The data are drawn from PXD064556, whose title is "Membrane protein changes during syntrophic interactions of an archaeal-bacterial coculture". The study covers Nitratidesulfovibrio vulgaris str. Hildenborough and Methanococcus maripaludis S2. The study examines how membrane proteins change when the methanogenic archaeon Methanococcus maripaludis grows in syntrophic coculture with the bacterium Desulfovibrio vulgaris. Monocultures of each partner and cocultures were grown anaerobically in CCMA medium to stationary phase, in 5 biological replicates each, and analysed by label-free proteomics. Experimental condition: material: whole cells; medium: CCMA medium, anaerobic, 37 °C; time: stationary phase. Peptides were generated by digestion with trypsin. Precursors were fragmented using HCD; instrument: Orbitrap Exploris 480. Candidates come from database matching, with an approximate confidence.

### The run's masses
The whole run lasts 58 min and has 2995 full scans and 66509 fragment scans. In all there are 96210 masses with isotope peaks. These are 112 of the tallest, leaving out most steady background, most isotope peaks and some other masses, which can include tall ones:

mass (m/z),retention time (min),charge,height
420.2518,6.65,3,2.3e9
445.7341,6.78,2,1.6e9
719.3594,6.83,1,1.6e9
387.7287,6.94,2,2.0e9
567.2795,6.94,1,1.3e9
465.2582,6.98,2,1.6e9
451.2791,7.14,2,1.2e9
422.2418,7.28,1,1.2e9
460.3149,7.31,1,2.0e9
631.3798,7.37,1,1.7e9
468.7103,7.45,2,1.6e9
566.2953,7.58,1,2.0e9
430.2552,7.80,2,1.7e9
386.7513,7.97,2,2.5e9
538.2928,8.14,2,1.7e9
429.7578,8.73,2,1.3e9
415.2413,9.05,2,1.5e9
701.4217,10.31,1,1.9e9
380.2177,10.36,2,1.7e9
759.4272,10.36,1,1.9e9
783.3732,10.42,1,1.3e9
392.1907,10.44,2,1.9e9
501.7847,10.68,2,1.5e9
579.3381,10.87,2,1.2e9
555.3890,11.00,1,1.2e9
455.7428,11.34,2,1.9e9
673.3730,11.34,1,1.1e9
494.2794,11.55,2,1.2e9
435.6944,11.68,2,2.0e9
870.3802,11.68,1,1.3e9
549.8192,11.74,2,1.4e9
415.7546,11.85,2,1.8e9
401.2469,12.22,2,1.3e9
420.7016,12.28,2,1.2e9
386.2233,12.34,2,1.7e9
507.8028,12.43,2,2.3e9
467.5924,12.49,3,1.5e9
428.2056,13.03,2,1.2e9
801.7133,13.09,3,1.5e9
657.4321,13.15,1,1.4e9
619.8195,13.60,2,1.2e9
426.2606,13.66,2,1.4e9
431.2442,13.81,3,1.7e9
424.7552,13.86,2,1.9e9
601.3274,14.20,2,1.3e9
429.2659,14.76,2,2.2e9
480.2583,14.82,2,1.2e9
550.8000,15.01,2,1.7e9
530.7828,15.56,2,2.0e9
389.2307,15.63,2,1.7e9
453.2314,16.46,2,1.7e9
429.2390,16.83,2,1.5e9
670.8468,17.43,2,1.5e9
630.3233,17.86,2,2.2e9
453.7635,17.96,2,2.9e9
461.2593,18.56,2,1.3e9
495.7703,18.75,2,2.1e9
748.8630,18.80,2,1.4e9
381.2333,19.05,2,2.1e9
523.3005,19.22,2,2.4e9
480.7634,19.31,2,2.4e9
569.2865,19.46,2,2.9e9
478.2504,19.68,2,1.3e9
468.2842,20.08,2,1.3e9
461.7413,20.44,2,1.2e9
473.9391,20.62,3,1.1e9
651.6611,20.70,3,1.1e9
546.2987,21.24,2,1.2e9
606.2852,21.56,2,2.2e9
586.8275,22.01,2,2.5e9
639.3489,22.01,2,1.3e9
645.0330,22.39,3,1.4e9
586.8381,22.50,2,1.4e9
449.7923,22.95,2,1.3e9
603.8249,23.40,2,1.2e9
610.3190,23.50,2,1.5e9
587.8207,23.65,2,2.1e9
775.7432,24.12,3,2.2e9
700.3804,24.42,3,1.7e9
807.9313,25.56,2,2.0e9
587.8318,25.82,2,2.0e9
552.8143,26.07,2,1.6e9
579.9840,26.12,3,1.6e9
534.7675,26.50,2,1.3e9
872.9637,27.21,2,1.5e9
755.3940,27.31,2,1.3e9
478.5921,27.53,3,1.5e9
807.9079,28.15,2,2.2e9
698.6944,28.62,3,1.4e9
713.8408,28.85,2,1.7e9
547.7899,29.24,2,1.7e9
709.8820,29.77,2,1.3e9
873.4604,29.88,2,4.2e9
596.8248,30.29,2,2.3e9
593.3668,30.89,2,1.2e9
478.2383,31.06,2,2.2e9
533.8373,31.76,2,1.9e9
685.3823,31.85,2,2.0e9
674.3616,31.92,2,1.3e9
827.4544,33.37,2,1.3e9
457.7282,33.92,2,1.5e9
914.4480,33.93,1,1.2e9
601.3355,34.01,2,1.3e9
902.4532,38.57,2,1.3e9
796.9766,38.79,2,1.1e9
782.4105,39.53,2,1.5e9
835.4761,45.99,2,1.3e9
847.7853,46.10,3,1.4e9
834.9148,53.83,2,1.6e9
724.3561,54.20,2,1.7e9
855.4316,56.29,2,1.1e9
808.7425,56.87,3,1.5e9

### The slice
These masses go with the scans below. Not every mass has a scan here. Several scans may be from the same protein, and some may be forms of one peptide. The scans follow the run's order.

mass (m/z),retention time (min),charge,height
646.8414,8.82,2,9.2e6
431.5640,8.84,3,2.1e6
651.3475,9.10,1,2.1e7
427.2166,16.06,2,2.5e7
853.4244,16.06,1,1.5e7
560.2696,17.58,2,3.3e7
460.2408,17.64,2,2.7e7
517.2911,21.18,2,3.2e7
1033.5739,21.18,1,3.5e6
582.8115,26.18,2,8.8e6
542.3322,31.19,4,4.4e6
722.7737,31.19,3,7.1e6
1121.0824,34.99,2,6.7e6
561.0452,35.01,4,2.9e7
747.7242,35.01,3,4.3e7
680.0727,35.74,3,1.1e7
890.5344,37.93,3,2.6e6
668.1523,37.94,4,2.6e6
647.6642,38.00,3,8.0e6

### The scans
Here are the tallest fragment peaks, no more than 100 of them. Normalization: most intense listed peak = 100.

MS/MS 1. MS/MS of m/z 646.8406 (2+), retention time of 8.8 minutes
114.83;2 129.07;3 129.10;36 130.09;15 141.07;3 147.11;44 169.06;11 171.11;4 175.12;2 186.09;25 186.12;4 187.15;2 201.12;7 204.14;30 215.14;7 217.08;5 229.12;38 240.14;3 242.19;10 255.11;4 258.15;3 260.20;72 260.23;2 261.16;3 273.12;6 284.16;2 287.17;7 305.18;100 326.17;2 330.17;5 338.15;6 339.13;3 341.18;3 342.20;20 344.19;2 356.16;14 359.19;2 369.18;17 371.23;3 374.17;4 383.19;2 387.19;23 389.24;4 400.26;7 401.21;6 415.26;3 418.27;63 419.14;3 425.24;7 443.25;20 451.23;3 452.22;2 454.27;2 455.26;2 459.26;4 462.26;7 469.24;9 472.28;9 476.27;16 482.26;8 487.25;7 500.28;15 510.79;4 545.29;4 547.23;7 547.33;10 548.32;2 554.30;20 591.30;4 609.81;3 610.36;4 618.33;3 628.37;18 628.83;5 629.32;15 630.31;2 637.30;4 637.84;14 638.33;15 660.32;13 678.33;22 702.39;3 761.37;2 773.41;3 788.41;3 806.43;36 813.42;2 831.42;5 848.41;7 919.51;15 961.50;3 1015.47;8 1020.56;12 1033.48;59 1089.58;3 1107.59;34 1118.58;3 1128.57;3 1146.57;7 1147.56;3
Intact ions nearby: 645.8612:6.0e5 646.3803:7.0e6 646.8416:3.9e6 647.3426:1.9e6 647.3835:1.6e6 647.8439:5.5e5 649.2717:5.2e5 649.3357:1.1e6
Ion assignments:
mz,ion
129.10,y1-H2O
130.09,y1-NH3
147.11,y1
169.06,b2-NH3
186.09,b2
187.15,int(TI-CO)
201.12,int(DI-CO)
215.14,int(TI)
217.08,int(SE)
229.12,int(DI)
242.19,y2-H2O
255.11,b3-H2O
260.20,y2
273.12,b3
356.16,b4-H2O
374.17,b4
419.14,int(SESD)
459.26,a5
462.26,y4
469.24,b5-H2O
487.25,b5
510.79,y9(2+)
545.29,y10-H2O(2+)
554.30,y10(2+)
591.30,y5
609.81,y11-NH3(2+)
618.33,y11(2+)
637.84,parent-H2O(2+)
638.33,parent-NH3(2+)
660.32,y6-H2O
678.33,y6
702.39,b7
788.41,y7-H2O
806.43,y7
813.42,b8-H2O
831.42,b8
919.51,y8
1015.47,b10-H2O
1020.56,y9
1033.48,b10
1089.58,y10-H2O
1107.59,y10
1118.58,a11
1128.57,b11-H2O
1146.57,b11
Sequence: GQSTIKSESDIK (99%)
Protein: Formate-dependent phosphoribosylglycinamide formyltransferase (purT, Q6M0Z5, Methanococcus maripaludis)

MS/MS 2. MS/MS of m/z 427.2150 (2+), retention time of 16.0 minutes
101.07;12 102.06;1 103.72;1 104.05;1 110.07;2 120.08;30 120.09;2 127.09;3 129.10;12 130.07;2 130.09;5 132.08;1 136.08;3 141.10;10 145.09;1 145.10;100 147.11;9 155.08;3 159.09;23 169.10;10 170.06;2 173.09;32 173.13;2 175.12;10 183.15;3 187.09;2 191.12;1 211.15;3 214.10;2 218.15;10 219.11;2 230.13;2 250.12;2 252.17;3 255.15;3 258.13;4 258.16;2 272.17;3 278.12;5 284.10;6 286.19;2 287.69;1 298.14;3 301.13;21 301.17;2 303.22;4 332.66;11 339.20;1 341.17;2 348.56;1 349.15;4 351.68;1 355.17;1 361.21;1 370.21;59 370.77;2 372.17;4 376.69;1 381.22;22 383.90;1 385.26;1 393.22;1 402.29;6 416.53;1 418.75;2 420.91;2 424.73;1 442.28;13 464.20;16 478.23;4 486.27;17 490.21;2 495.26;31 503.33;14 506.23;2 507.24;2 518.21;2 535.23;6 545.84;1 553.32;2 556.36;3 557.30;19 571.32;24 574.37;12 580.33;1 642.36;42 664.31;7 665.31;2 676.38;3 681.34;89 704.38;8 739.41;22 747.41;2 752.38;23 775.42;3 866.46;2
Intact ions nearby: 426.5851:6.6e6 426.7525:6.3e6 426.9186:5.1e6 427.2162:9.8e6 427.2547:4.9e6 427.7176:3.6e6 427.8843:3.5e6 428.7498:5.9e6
Ion assignments:
mz,ion
129.10,y1-H2O
130.09,y1-NH3
136.08,immonium Y
145.10,a2
147.11,y1
155.08,b2-H2O
159.09,immonium W
173.09,b2
218.15,y2
230.13,int(AW-CO)
250.12,int(NY-CO)
258.13,int(AW)
278.12,int(NY)
301.13,int(WN)
332.66,y5-NH3(2+)
341.17,y5(2+)
349.15,int(NYA)
372.17,int(AWN)
376.69,y6(2+)
381.22,y3
464.20,int(WNY)
478.23,y4-NH3
495.26,y4
535.23,int(AWNY)
664.31,y5-NH3
681.34,y5
752.38,y6
Sequence: TAWNYAK (99%)
Protein: Formate-dependent phosphoribosylglycinamide formyltransferase (purT, Q6M0Z5, Methanococcus maripaludis)
Likely co-fragmented peptide: TRLDAFATVKR (3+, m/z 426.58): y1 175.12, b2 258.16, y2 303.22, y3 402.29, b4 486.27, y4 503.33, b5 557.30, y5 574.37, b6 704.38, b7 775.42

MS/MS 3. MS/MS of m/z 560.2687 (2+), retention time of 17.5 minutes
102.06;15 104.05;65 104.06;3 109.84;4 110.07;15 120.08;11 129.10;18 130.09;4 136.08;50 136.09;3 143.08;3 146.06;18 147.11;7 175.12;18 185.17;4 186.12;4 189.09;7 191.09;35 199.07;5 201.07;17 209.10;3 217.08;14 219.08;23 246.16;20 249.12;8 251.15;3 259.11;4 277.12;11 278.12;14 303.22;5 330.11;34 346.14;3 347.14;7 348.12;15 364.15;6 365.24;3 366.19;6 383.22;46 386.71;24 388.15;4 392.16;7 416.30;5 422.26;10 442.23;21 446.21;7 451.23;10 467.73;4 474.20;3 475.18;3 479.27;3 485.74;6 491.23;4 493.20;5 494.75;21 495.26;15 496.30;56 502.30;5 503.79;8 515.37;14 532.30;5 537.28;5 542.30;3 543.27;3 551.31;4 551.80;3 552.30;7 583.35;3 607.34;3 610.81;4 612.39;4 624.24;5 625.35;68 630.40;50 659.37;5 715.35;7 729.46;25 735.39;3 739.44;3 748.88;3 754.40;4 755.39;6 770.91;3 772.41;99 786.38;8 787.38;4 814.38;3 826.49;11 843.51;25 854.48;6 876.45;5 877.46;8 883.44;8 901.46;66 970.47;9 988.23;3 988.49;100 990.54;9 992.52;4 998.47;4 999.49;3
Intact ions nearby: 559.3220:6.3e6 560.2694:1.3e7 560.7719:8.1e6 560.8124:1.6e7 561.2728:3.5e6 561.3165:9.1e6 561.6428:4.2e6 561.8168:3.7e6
Ion assignments:
mz,ion
102.06,immonium E
104.05,immonium M
110.07,immonium H
120.08,immonium F
175.12,y1
189.09,int(SE-CO)
191.09,a2
199.07,int(SE-H2O)
201.07,b2-H2O
209.10,int(HA)
217.08,int(SE)
219.08,b2
246.16,y2
249.12,int(EF-CO)
251.15,int(IH)
259.11,int(EF-H2O)
277.12,int(EF)
330.11,b3-H2O
346.14,int(SEF-H2O)
348.12,b3
364.15,int(SEF)
366.19,y3-NH3
383.22,y3
386.71,y6(2+)
442.23,y7-H2O(2+)
451.23,y7(2+)
479.27,y4-NH3
485.74,y8-H2O(2+)
493.20,int(SEFE)
494.75,y8(2+)
496.30,y4
607.34,y5-H2O
624.24,b5
625.35,y5
754.40,y6-H2O
755.39,y6-NH3
772.41,y6
883.44,y7-H2O
901.46,y7
988.49,y8
Sequence: MSEFEIHAR (99%)
Protein: Formate-dependent phosphoribosylglycinamide formyltransferase (purT, Q6M0Z5, Methanococcus maripaludis)
Likely co-fragmented peptide: GGYNVDVLRK (2+, m/z 560.81): y1 147.11, b3 278.12, y2 303.22, b4 392.16, y3 416.30, b5 491.23, y4 515.37, y5 630.40, y6 729.46, y7 843.51

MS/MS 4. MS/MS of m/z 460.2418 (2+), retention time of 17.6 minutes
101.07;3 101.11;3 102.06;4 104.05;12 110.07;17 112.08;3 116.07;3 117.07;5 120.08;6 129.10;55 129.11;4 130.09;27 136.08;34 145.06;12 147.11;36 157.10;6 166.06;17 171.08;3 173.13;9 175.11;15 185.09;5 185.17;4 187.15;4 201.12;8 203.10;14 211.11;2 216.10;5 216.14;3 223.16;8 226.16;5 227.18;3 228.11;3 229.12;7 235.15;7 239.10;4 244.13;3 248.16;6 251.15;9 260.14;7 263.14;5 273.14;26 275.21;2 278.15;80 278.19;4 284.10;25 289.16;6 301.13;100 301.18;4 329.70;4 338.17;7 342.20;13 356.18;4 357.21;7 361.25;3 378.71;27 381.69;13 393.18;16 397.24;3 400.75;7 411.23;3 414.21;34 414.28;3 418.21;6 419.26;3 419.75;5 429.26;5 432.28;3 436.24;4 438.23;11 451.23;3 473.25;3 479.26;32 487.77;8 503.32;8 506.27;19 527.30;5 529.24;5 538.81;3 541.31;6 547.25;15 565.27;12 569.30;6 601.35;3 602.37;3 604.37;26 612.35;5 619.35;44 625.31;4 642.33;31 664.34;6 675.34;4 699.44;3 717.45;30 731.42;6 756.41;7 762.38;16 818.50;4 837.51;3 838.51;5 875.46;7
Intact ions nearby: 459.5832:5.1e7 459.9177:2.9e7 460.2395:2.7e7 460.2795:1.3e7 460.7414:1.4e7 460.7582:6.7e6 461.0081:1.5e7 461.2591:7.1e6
Ion assignments:
mz,ion
101.11,immonium K
104.05,immonium M
110.07,immonium H
129.10,y1-H2O
130.09,y1-NH3
136.08,immonium Y
147.11,y1
201.12,int(ID-CO)
223.16,int(HI-CO)
227.18,int(II)
229.12,int(ID)
251.15,int(HI)
260.14,y2-H2O
273.14,a2
278.15,y2
301.13,b2
301.18,y5-H2O(2+)
342.20,int(IID)
378.71,y6(2+)
393.18,y3
414.21,b3
451.23,parent-H2O(2+)
479.26,int(HIID)
506.27,y4
527.30,b4
619.35,y5
642.33,b5
756.41,y6
Sequence: YHIIDMK (99%)
Protein: Formate-dependent phosphoribosylglycinamide formyltransferase (purT, Q6M0Z5, Methanococcus maripaludis)
Likely co-fragmented peptide: KFKAEVYVLSKEEGGR (4+, m/z 460.76): y3 289.16, y4 418.21, y5 547.25, y7 762.38, y8 875.46

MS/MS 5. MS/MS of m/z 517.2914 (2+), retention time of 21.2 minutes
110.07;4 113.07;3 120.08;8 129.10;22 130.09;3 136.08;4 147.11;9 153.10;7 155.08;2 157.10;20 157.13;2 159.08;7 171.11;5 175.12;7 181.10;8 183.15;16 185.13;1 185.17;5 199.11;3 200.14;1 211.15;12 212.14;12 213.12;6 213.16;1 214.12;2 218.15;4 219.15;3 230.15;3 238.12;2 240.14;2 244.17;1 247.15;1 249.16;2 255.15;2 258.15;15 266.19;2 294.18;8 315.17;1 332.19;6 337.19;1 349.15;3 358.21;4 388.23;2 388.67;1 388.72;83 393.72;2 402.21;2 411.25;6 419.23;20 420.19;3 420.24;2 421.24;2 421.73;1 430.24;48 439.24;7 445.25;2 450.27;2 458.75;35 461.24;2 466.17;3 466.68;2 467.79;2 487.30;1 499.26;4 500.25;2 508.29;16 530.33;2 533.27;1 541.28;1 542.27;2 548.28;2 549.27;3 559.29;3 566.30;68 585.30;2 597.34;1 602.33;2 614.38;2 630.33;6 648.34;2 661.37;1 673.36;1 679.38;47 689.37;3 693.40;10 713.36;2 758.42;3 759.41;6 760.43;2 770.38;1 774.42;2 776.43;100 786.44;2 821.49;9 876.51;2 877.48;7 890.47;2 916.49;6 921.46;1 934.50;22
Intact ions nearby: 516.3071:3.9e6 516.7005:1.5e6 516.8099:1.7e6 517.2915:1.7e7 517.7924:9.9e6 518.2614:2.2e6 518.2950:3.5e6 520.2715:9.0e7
Ion assignments:
mz,ion
120.08,immonium F
129.10,a2
130.09,y1-NH3
147.11,y1
157.10,b2
159.08,int(GT)
171.11,int(TP-CO)
181.10,int(TP-H2O)
183.15,int(PL-CO)
199.11,int(TP)
200.14,y2-H2O
211.15,int(PL)
218.15,y2
230.15,a3
240.14,b3-H2O
258.15,b3
315.17,y3-NH3
332.19,y3
337.19,b4-H2O
349.15,int(FSN)
358.21,int(PLF)
388.72,y7(2+)
419.23,y4
420.19,int(FSNA)
430.24,y8-H2O(2+)
439.24,y8(2+)
445.25,int(PLFS)
450.27,b5-H2O
458.75,y9-H2O(2+)
508.29,parent-H2O(2+)
548.28,y5-H2O
549.27,y5-NH3
559.29,int(PLFSN)
566.30,y5
597.34,b6-H2O
630.33,int(PLFSNA)
661.37,y6-H2O
679.38,y6
758.42,y7-H2O
759.41,y7-NH3
776.43,y7
877.48,y8
916.49,y9-H2O
934.50,y9
Sequence: VGTPLFSNAK (99%)
Protein: Formate-dependent phosphoribosylglycinamide formyltransferase (purT, Q6M0Z5, Methanococcus maripaludis)

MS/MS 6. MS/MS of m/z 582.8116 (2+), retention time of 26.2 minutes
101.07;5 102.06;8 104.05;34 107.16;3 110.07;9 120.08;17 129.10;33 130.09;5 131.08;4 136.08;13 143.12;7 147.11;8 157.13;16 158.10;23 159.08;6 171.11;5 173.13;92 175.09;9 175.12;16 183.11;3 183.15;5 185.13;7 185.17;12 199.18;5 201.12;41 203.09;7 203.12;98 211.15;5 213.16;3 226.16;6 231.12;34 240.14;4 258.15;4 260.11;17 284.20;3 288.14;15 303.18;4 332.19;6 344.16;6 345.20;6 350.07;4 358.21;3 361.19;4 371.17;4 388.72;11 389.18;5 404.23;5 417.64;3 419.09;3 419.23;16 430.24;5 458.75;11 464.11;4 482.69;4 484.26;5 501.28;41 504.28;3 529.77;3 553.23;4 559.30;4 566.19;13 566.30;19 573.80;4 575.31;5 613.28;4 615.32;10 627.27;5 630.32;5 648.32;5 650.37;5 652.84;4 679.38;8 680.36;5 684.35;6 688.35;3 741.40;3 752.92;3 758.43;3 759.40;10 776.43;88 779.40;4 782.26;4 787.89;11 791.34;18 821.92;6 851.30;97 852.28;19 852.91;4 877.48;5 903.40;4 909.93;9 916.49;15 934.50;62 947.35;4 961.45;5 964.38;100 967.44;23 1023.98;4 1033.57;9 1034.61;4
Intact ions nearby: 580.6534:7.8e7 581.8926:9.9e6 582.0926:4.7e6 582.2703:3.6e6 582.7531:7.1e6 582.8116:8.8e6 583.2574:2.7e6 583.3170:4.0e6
Against scan 5, this peptide measures about 131.04 Da heavier. Shared peaks include that scan's y3, y4, y5, y6, y7, y7(2+), y8 and y9. Moved by the same mass: that scan's b2 to 288.14 (b3 here).
Ion assignments:
mz,ion
104.05,immonium M
120.08,immonium F
129.10,y1-H2O
130.09,y1-NH3
147.11,y1
201.12,y2-NH3
203.12,a2
231.12,b2
240.14,int(VGT-H2O)
258.15,int(VGT)
288.14,b3
332.19,y3
358.21,int(PLF)
388.72,y7(2+)
419.23,y4
430.24,y8-H2O(2+)
458.75,y9-H2O(2+)
566.30,y5
630.32,int(PLFSNA)
679.38,y6
759.40,y7-NH3
776.43,y7
877.48,y8
916.49,y9-H2O
934.50,y9
1033.57,y10
Sequence: MVGTPLFSNAK (99%)
Protein: Formate-dependent phosphoribosylglycinamide formyltransferase (purT, Q6M0Z5, Methanococcus maripaludis)

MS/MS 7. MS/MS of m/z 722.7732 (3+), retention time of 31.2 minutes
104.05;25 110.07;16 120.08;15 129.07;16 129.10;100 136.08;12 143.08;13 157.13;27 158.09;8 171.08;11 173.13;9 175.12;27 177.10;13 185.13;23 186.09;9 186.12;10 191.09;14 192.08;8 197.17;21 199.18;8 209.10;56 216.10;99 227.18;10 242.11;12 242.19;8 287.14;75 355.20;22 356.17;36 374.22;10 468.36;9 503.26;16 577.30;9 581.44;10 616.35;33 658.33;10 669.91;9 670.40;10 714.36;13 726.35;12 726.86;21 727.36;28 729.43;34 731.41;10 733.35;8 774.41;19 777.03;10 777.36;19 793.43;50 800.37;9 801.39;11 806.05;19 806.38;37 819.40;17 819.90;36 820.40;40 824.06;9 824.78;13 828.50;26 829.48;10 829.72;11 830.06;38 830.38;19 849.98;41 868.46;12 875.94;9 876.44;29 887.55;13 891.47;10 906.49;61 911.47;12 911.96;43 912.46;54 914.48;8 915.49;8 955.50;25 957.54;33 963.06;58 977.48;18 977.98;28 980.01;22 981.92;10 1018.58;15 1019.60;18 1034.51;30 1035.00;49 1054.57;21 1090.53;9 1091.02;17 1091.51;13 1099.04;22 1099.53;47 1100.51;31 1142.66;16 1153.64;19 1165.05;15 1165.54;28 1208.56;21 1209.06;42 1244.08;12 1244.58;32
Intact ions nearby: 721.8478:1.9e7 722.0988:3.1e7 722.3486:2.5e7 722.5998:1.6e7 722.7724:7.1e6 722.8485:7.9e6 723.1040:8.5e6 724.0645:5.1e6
Ion assignments:
mz,ion
158.09,y1-NH3
175.12,y1
242.19,b2
374.22,y3
468.36,b4
503.26,y4
581.44,b5
616.35,y5
669.91,b13(2+)
729.43,y6
793.43,y15(2+)
828.50,y7
849.98,y16(2+)
957.54,y8
963.06,y18(2+)
1019.60,y19(2+)
1142.66,y10
Sequence: KILLLGSGELGKEVIIEAQR (50%); alternatively KILLLGSGEIGKEVIIEAQR (50%)
These differ only by I and L, which have the same mass.
Protein: Formate-dependent phosphoribosylglycinamide formyltransferase (purT, Q6M0Z5, Methanococcus maripaludis)
Likely co-fragmented peptide: TNALASMENMALWHERDISHSSVER (4+, m/z 721.85): b2 216.10, b3 287.14, y5 577.30, y7 801.39, y8 914.48

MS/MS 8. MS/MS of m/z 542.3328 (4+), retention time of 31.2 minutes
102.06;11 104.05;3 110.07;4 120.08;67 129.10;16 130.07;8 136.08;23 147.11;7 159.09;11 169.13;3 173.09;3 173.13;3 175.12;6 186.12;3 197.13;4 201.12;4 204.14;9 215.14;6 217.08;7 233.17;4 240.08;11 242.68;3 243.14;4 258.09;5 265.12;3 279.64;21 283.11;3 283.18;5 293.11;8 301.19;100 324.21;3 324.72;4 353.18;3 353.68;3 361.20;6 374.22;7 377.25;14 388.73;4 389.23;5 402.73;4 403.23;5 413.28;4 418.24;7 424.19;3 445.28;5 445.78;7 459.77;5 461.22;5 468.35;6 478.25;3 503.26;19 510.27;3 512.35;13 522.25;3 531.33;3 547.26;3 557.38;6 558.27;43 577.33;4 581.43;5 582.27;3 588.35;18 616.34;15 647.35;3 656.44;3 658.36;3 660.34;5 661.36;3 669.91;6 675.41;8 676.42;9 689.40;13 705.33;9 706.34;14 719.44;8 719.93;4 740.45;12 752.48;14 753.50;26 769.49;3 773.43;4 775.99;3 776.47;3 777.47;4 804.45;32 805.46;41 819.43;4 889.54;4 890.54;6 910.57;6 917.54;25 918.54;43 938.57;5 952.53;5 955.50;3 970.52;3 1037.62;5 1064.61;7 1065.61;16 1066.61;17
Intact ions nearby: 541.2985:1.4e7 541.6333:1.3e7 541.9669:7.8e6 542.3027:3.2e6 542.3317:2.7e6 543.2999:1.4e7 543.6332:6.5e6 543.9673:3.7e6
Ion assignments:
mz,ion
102.06,immonium E
169.13,b3-H2O(2+)
175.12,y1
374.22,y3
503.26,y4
510.27,y14(3+)
616.34,y5
669.91,b13(2+)
719.44,b14(2+)
775.99,b15(2+)
Sequence: KILLLGSGELGKEVIIEAQR (45%); alternatively KILLLGSGEIGKEVIIEAQR (45%)
These differ only by I and L, which have the same mass.
Protein: Formate-dependent phosphoribosylglycinamide formyltransferase (purT, Q6M0Z5, Methanococcus maripaludis)

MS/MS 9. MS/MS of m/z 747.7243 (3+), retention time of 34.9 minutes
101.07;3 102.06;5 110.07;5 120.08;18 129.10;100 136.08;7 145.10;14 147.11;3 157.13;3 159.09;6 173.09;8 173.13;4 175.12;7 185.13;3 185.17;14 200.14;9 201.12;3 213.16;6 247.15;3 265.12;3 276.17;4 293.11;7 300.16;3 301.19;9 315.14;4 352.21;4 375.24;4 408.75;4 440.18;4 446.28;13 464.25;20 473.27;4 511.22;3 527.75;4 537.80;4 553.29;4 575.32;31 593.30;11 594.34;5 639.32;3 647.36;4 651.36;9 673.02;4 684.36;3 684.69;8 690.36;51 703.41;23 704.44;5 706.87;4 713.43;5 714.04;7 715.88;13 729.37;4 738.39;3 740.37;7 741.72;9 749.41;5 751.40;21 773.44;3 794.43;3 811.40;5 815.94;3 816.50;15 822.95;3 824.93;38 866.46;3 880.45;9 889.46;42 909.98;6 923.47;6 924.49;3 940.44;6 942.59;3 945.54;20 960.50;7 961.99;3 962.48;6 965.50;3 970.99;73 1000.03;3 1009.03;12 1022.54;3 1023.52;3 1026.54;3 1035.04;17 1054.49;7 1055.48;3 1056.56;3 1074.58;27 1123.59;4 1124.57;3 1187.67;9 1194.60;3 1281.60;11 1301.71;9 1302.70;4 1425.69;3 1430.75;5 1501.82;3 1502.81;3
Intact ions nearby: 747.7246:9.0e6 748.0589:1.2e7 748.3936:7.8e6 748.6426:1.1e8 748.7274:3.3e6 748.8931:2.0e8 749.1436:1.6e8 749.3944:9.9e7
Ion assignments:
mz,ion
102.06,immonium E
120.08,immonium F
136.08,immonium Y
145.10,a2
173.09,b2
173.13,int(VT-CO)
175.12,y1
200.14,int(AK)
201.12,int(VT)
265.12,int(YE-CO)
276.17,y2
293.11,int(YE)
301.19,b3
352.21,y6(2+)
375.24,y3
408.75,y7(2+)
446.28,y4
464.25,b4
473.27,y8(2+)
511.22,int(YEFA)
527.75,b9(2+)
537.80,y9(2+)
575.32,y5
593.30,b5
594.34,y10(2+)
651.36,y11(2+)
690.36,y17(3+)
703.41,y6
706.87,y12-H2O(2+)
714.04,y18(3+)
715.88,y12(2+)
740.37,b6
741.72,parent-H2O(3+)
751.40,y13(2+)
811.40,b7
816.50,y7
824.93,y14(2+)
880.45,y15-H2O(2+)
889.46,y15(2+)
940.44,b8
945.54,y8
961.99,y16-H2O(2+)
962.48,y16-NH3(2+)
970.99,y16(2+)
1035.04,y17(2+)
1054.49,b9
1074.58,y9
1187.67,y10
1301.71,y11
1430.75,y12
Sequence: TAKYEFAENLEELKEAVTR (99%)
Protein: Formate-dependent phosphoribosylglycinamide formyltransferase (purT, Q6M0Z5, Methanococcus maripaludis)
Likely co-fragmented peptide: LADATVELQGMFAK (2+, m/z 747.39): y1 147.11, b2 185.13, b3 300.16, y5 553.29, y7 794.43, y8 923.47, y9 1022.54, y10 1123.59

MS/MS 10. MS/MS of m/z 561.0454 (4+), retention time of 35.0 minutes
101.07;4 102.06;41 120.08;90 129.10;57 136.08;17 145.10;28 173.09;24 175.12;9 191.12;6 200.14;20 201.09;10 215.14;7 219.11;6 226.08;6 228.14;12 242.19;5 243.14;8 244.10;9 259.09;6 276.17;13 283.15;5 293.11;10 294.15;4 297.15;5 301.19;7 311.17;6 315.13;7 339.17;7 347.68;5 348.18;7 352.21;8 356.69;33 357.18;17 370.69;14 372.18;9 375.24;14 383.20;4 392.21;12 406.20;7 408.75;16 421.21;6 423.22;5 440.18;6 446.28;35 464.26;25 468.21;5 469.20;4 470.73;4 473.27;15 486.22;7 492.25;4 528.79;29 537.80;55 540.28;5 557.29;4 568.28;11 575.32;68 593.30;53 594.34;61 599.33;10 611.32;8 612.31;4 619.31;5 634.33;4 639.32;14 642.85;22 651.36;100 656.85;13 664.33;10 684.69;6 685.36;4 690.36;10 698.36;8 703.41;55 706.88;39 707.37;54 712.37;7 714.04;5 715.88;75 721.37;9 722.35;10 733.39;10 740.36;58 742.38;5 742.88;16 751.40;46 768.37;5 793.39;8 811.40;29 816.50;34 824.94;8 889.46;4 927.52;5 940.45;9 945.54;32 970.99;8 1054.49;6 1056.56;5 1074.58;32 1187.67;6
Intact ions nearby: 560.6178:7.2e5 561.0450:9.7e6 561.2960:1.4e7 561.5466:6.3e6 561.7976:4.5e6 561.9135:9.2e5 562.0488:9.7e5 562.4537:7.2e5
Same neutral mass as scan 9, at another charge and at about the same time. Recurring here: that scan's y11(2+), y12(2+), y13(2+), y14(2+), y15(2+), y16(2+), y17(3+) and y18(3+).
Ion assignments:
mz,ion
102.06,immonium E
120.08,immonium F
136.08,immonium Y
145.10,a2
173.09,b2
175.12,y1
191.12,int(FA-CO)
200.14,int(AK)
201.09,int(AE)
215.14,int(LE-CO)
219.11,int(FA)
226.08,int(EN-H2O)
228.14,int(NL)
242.19,int(LK)
243.14,int(LE)
244.10,int(EN)
259.09,int(EE)
276.17,y2
293.11,int(YE)
297.15,b5(2+)
301.19,b3
315.13,int(AEN)
352.21,y6(2+)
370.69,b6(2+)
372.18,int(LEE)
375.24,y3
406.20,b7(2+)
408.75,y7(2+)
421.21,int(KYE)
440.18,int(YEF)
446.28,y4
464.26,y8-H2O(2+)
470.73,b8(2+)
473.27,y8(2+)
486.22,int(ENLE)
492.25,int(AKYE)
528.79,y9-H2O(2+)
537.80,y9(2+)
568.28,int(KYEF)
575.32,y5
593.30,b5
594.34,y10(2+)
642.85,y11-NH3(2+)
651.36,y11(2+)
690.36,y17(3+)
703.41,y6
706.88,y12-H2O(2+)
707.37,y12-NH3(2+)
712.37,a6
714.04,y18(3+)
715.88,y12(2+)
722.35,b6-H2O
740.36,b6
742.88,y13-NH3(2+)
751.40,y13(2+)
793.39,b7-H2O
811.40,b7
816.50,y7
824.94,y14(2+)
889.46,y15(2+)
940.45,b8
945.54,y8
970.99,y16(2+)
1054.49,b9
1074.58,y9
1187.67,y10
Sequence: TAKYEFAENLEELKEAVTR (99%)
Protein: Formate-dependent phosphoribosylglycinamide formyltransferase (purT, Q6M0Z5, Methanococcus maripaludis)

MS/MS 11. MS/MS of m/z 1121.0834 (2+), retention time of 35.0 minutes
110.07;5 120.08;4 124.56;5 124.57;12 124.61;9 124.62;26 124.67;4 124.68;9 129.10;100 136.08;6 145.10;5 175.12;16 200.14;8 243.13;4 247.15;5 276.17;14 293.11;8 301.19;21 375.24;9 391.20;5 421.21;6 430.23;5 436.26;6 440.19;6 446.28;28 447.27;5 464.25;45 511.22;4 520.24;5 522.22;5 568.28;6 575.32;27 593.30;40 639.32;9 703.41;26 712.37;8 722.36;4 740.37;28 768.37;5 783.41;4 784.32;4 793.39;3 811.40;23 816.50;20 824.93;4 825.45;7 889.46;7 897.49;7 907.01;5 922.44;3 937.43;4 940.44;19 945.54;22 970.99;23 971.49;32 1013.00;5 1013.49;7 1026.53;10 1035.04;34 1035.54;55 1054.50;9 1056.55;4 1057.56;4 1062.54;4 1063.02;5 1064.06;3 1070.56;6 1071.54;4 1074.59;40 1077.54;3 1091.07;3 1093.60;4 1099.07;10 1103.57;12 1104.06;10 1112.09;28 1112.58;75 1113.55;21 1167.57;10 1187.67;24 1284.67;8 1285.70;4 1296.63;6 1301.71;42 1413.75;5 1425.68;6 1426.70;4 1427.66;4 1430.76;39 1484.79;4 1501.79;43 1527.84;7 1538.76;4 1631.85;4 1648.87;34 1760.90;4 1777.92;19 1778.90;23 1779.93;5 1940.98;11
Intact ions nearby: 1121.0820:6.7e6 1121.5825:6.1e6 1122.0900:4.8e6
The same neutral mass as scan 10, at another charge and at about the same time. Recurring here: that scan's y6, y7, y8, y9, y10, y14(2+), y15(2+) and y16(2+).
Ion assignments:
mz,ion
120.08,immonium F
136.08,immonium Y
145.10,a2
175.12,y1
200.14,int(AK)
243.13,int(LE)
276.17,y2
293.11,int(YE)
301.19,b3
375.24,y3
421.21,int(KYE)
436.26,a4
440.19,int(YEF)
446.28,y4
464.25,b4
511.22,int(YEFA)
568.28,int(KYEF)
575.32,y5
593.30,b5
703.41,y6
712.37,a6
722.36,b6-H2O
740.37,b6
783.41,a7
793.39,b7-H2O
811.40,b7
816.50,y7
824.93,y14(2+)
889.46,y15(2+)
922.44,b8-H2O
940.44,b8
945.54,y8
970.99,y16(2+)
971.49,y16(2+) 13C
1026.53,y17-NH3(2+)
1035.04,y17(2+)
1035.54,y17(2+) 13C
1054.50,b9
1057.56,y9-NH3
1070.56,y18(2+)
1074.59,y9
1112.09,parent-H2O(2+)
1112.58,parent-NH3(2+)
1167.57,b10
1187.67,y10
1284.67,y11-NH3
1296.63,b11
1301.71,y11
1413.75,y12-NH3
1425.68,b12
1430.76,y12
1484.79,y13-NH3
1501.79,y13
1538.76,b13
1631.85,y14-NH3
1648.87,y14
1760.90,y15-NH3
1777.92,y15
1940.98,y16
Sequence: TAKYEFAENLEELKEAVTR (99%)
Protein: Formate-dependent phosphoribosylglycinamide formyltransferase (purT, Q6M0Z5, Methanococcus maripaludis)

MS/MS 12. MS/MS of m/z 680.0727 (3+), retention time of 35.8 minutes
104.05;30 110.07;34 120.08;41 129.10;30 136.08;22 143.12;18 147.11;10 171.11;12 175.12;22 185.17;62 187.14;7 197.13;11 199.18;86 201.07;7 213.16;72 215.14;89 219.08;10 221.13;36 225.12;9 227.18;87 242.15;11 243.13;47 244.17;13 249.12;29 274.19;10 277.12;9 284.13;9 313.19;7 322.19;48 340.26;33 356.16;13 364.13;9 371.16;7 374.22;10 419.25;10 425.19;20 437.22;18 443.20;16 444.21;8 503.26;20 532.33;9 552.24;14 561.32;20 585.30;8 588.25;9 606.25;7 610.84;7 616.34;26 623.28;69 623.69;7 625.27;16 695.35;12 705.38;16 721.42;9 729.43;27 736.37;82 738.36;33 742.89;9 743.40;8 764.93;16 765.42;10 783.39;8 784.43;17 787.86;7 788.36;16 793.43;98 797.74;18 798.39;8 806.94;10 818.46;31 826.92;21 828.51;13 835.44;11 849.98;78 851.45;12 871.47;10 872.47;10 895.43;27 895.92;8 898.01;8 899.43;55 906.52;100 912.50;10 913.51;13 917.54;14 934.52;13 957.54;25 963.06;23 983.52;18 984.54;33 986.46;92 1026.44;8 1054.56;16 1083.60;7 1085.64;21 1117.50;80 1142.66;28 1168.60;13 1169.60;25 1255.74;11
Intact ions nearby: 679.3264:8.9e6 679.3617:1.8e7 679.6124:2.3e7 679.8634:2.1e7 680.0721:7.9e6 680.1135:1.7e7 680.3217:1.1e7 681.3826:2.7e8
Ion assignments:
mz,ion
175.12,y1
199.18,a2
227.18,b2
340.26,b3
503.26,y4
532.33,b11-H2O(2+)
616.34,y5
729.43,y6
764.93,y14(2+)
784.43,y15-H2O(2+)
793.43,y15(2+)
828.51,y7
849.98,y16(2+)
898.01,y17-NH3(2+)
906.52,y17(2+)
957.54,y8
963.06,y18(2+)
1085.64,y9
1142.66,y10
1255.74,y11
Sequence: ILLLGSGELGKEVIIEAQR (50%); alternatively ILLLGSGEIGKEVIIEAQR (50%)
These differ only by I and L, which have the same mass.
Protein: Formate-dependent phosphoribosylglycinamide formyltransferase (purT, Q6M0Z5, Methanococcus maripaludis)
Likely co-fragmented peptide: EIMSYIADDFR (2+, m/z 680.32): b2 243.13, y2 322.19, y3 437.22, y5 623.28, y6 736.37, y7 899.43, y8 986.46, y9 1117.50

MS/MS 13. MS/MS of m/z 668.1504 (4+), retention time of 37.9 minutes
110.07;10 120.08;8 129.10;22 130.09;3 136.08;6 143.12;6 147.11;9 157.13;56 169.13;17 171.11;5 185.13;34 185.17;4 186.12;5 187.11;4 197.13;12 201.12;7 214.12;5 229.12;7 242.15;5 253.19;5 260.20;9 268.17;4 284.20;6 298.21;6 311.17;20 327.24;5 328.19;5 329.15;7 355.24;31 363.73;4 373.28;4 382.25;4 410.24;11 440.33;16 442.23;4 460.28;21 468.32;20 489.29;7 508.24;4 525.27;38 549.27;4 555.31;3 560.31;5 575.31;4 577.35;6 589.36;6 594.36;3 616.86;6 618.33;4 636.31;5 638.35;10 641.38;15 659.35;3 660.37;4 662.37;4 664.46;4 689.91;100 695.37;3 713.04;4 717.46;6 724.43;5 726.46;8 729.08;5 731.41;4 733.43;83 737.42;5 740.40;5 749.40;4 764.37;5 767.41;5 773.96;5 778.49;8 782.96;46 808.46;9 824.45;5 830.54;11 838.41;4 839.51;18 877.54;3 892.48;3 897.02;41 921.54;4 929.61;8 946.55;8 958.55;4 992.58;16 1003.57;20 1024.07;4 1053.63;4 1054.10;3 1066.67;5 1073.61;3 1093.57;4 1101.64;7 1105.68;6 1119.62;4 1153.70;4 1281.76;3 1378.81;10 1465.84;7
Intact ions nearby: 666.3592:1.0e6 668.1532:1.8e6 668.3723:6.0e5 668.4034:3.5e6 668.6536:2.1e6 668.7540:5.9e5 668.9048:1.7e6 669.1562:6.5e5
Ion assignments:
mz,ion
110.07,immonium H
129.10,y1-H2O
130.09,y1-NH3
143.12,int(LG-CO)
147.11,y1
157.13,a2
169.13,int(PV-CO)
171.11,int(LG)
185.13,b2
186.12,int(VN-CO)
187.11,int(VS)
197.13,int(PV)
201.12,int(DI-CO)
214.12,int(VN)
229.12,int(DI)
260.20,y2
268.17,int(GLP)
284.20,int(ILG)
298.21,b3
311.17,int(PVN)
327.24,a4
328.19,int(VDI)
329.15,int(NVD)
355.24,b4
373.28,y3
410.24,int(PVNV)
440.33,a5
460.28,y13(3+)
468.32,b5
489.29,y14(3+)
525.27,int(PVNVD)
577.35,y10(2+)
589.36,y5
638.35,int(PVNVDI)
641.38,y12(2+)
689.91,y13(2+)
717.46,y6
724.43,y14-H2O(2+)
733.43,y14(2+)
773.96,y15-H2O(2+)
778.49,b8
782.96,y15(2+)
830.54,y7
839.51,y16(2+)
897.02,y17(2+)
929.61,y8
946.55,y18(2+)
992.58,b10
1003.57,y19(2+)
1066.67,y9
1101.64,y21(2+)
1153.70,y10
1281.76,y12
1378.81,y13
1465.84,y14
Sequence: AILGLPVNVDIVSPGASHVIKSEILK (99%)
Protein: Formate-dependent phosphoribosylglycinamide formyltransferase (purT, Q6M0Z5, Methanococcus maripaludis)

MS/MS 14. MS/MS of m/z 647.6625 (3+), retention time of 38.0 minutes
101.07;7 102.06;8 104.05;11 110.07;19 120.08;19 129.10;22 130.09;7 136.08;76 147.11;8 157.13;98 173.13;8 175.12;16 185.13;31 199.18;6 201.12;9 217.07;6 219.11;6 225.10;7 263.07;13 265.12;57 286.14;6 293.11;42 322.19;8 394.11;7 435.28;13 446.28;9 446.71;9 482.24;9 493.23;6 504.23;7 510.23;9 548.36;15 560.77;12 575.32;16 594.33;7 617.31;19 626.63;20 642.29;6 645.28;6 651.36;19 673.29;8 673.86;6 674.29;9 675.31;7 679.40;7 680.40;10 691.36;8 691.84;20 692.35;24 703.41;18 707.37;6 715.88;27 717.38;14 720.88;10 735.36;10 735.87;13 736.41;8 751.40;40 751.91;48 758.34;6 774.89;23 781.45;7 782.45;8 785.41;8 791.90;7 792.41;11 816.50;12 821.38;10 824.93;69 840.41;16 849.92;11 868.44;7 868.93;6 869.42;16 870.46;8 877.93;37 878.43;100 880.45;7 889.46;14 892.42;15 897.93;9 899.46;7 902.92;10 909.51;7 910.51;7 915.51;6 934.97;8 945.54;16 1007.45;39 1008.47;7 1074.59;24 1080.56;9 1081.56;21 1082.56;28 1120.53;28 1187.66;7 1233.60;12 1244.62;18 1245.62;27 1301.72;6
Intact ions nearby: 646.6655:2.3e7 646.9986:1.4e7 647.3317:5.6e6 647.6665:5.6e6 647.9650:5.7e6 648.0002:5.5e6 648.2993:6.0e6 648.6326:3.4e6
Compared with scan 9, this peptide measures about 300.19 Da lighter. Shared peaks include that scan's y10, y10(2+), y11, y11(2+), y12(2+), y13(2+), y14(2+) and y15(2+). Moved by the same mass: scan 9's b5 to 293.11 (b2 here).
Ion assignments:
mz,ion
102.06,immonium E
120.08,immonium F
136.08,immonium Y
175.12,y1
265.12,a2
293.11,b2
446.28,y4
575.32,y5
594.33,y10(2+)
651.36,y11(2+)
703.41,y6
707.37,y12-NH3(2+)
715.88,y12(2+)
751.40,y13(2+)
816.50,y7
824.93,y14(2+)
880.45,y15-H2O(2+)
889.46,y15(2+)
945.54,y8
1074.59,y9
1187.66,y10
1301.72,y11
Sequence: YEFAENLEELKEAVTR (99%)
Protein: Formate-dependent phosphoribosylglycinamide formyltransferase (purT, Q6M0Z5, Methanococcus maripaludis)
Likely co-fragmented peptide: M[+15.9949]DMDSILLDAEERMEK (3+, m/z 647.97): y1 147.11, b2 263.07, b3 394.11, y5 692.35, y6 821.38, y7 892.42, y8 1007.45, y9 1120.53

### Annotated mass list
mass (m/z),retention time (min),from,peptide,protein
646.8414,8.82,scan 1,GQSTIKSESDIK,purT
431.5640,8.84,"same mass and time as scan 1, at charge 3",GQSTIKSESDIK,purT
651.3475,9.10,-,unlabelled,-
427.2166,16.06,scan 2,TAWNYAK,purT
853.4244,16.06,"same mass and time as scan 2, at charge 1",TAWNYAK,purT
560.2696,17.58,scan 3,MSEFEIHAR,purT
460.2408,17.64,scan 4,YHIIDMK,purT
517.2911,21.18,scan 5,VGTPLFSNAK,purT
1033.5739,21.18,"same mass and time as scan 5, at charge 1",VGTPLFSNAK,purT
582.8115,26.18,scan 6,MVGTPLFSNAK,purT
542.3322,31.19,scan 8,KILLLGSGELGKEVIIEAQR (I or L uncertain),purT
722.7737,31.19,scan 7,KILLLGSGELGKEVIIEAQR (I or L uncertain),purT
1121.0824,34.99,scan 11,TAKYEFAENLEELKEAVTR,purT
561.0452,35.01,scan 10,TAKYEFAENLEELKEAVTR,purT
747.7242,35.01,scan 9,TAKYEFAENLEELKEAVTR,purT
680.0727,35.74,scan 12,ILLLGSGELGKEVIIEAQR (I or L uncertain),purT
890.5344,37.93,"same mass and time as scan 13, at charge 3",AILGLPVNVDIVSPGASHVIKSEILK,purT
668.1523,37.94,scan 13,AILGLPVNVDIVSPGASHVIKSEILK,purT
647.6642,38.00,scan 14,YEFAENLEELKEAVTR,purT

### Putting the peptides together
- Scans 1, 2, 3, 4, 5, 6, 7, 8, 9, 10, 11, 12, 13 and 14: 11 peptides of Formate-dependent phosphoribosylglycinamide formyltransferase (purT, Q6M0Z5, Methanococcus maripaludis). These scans cover residues 1-31, 54-60, 127-145, 162-180 and 295-329 of its 388 residues.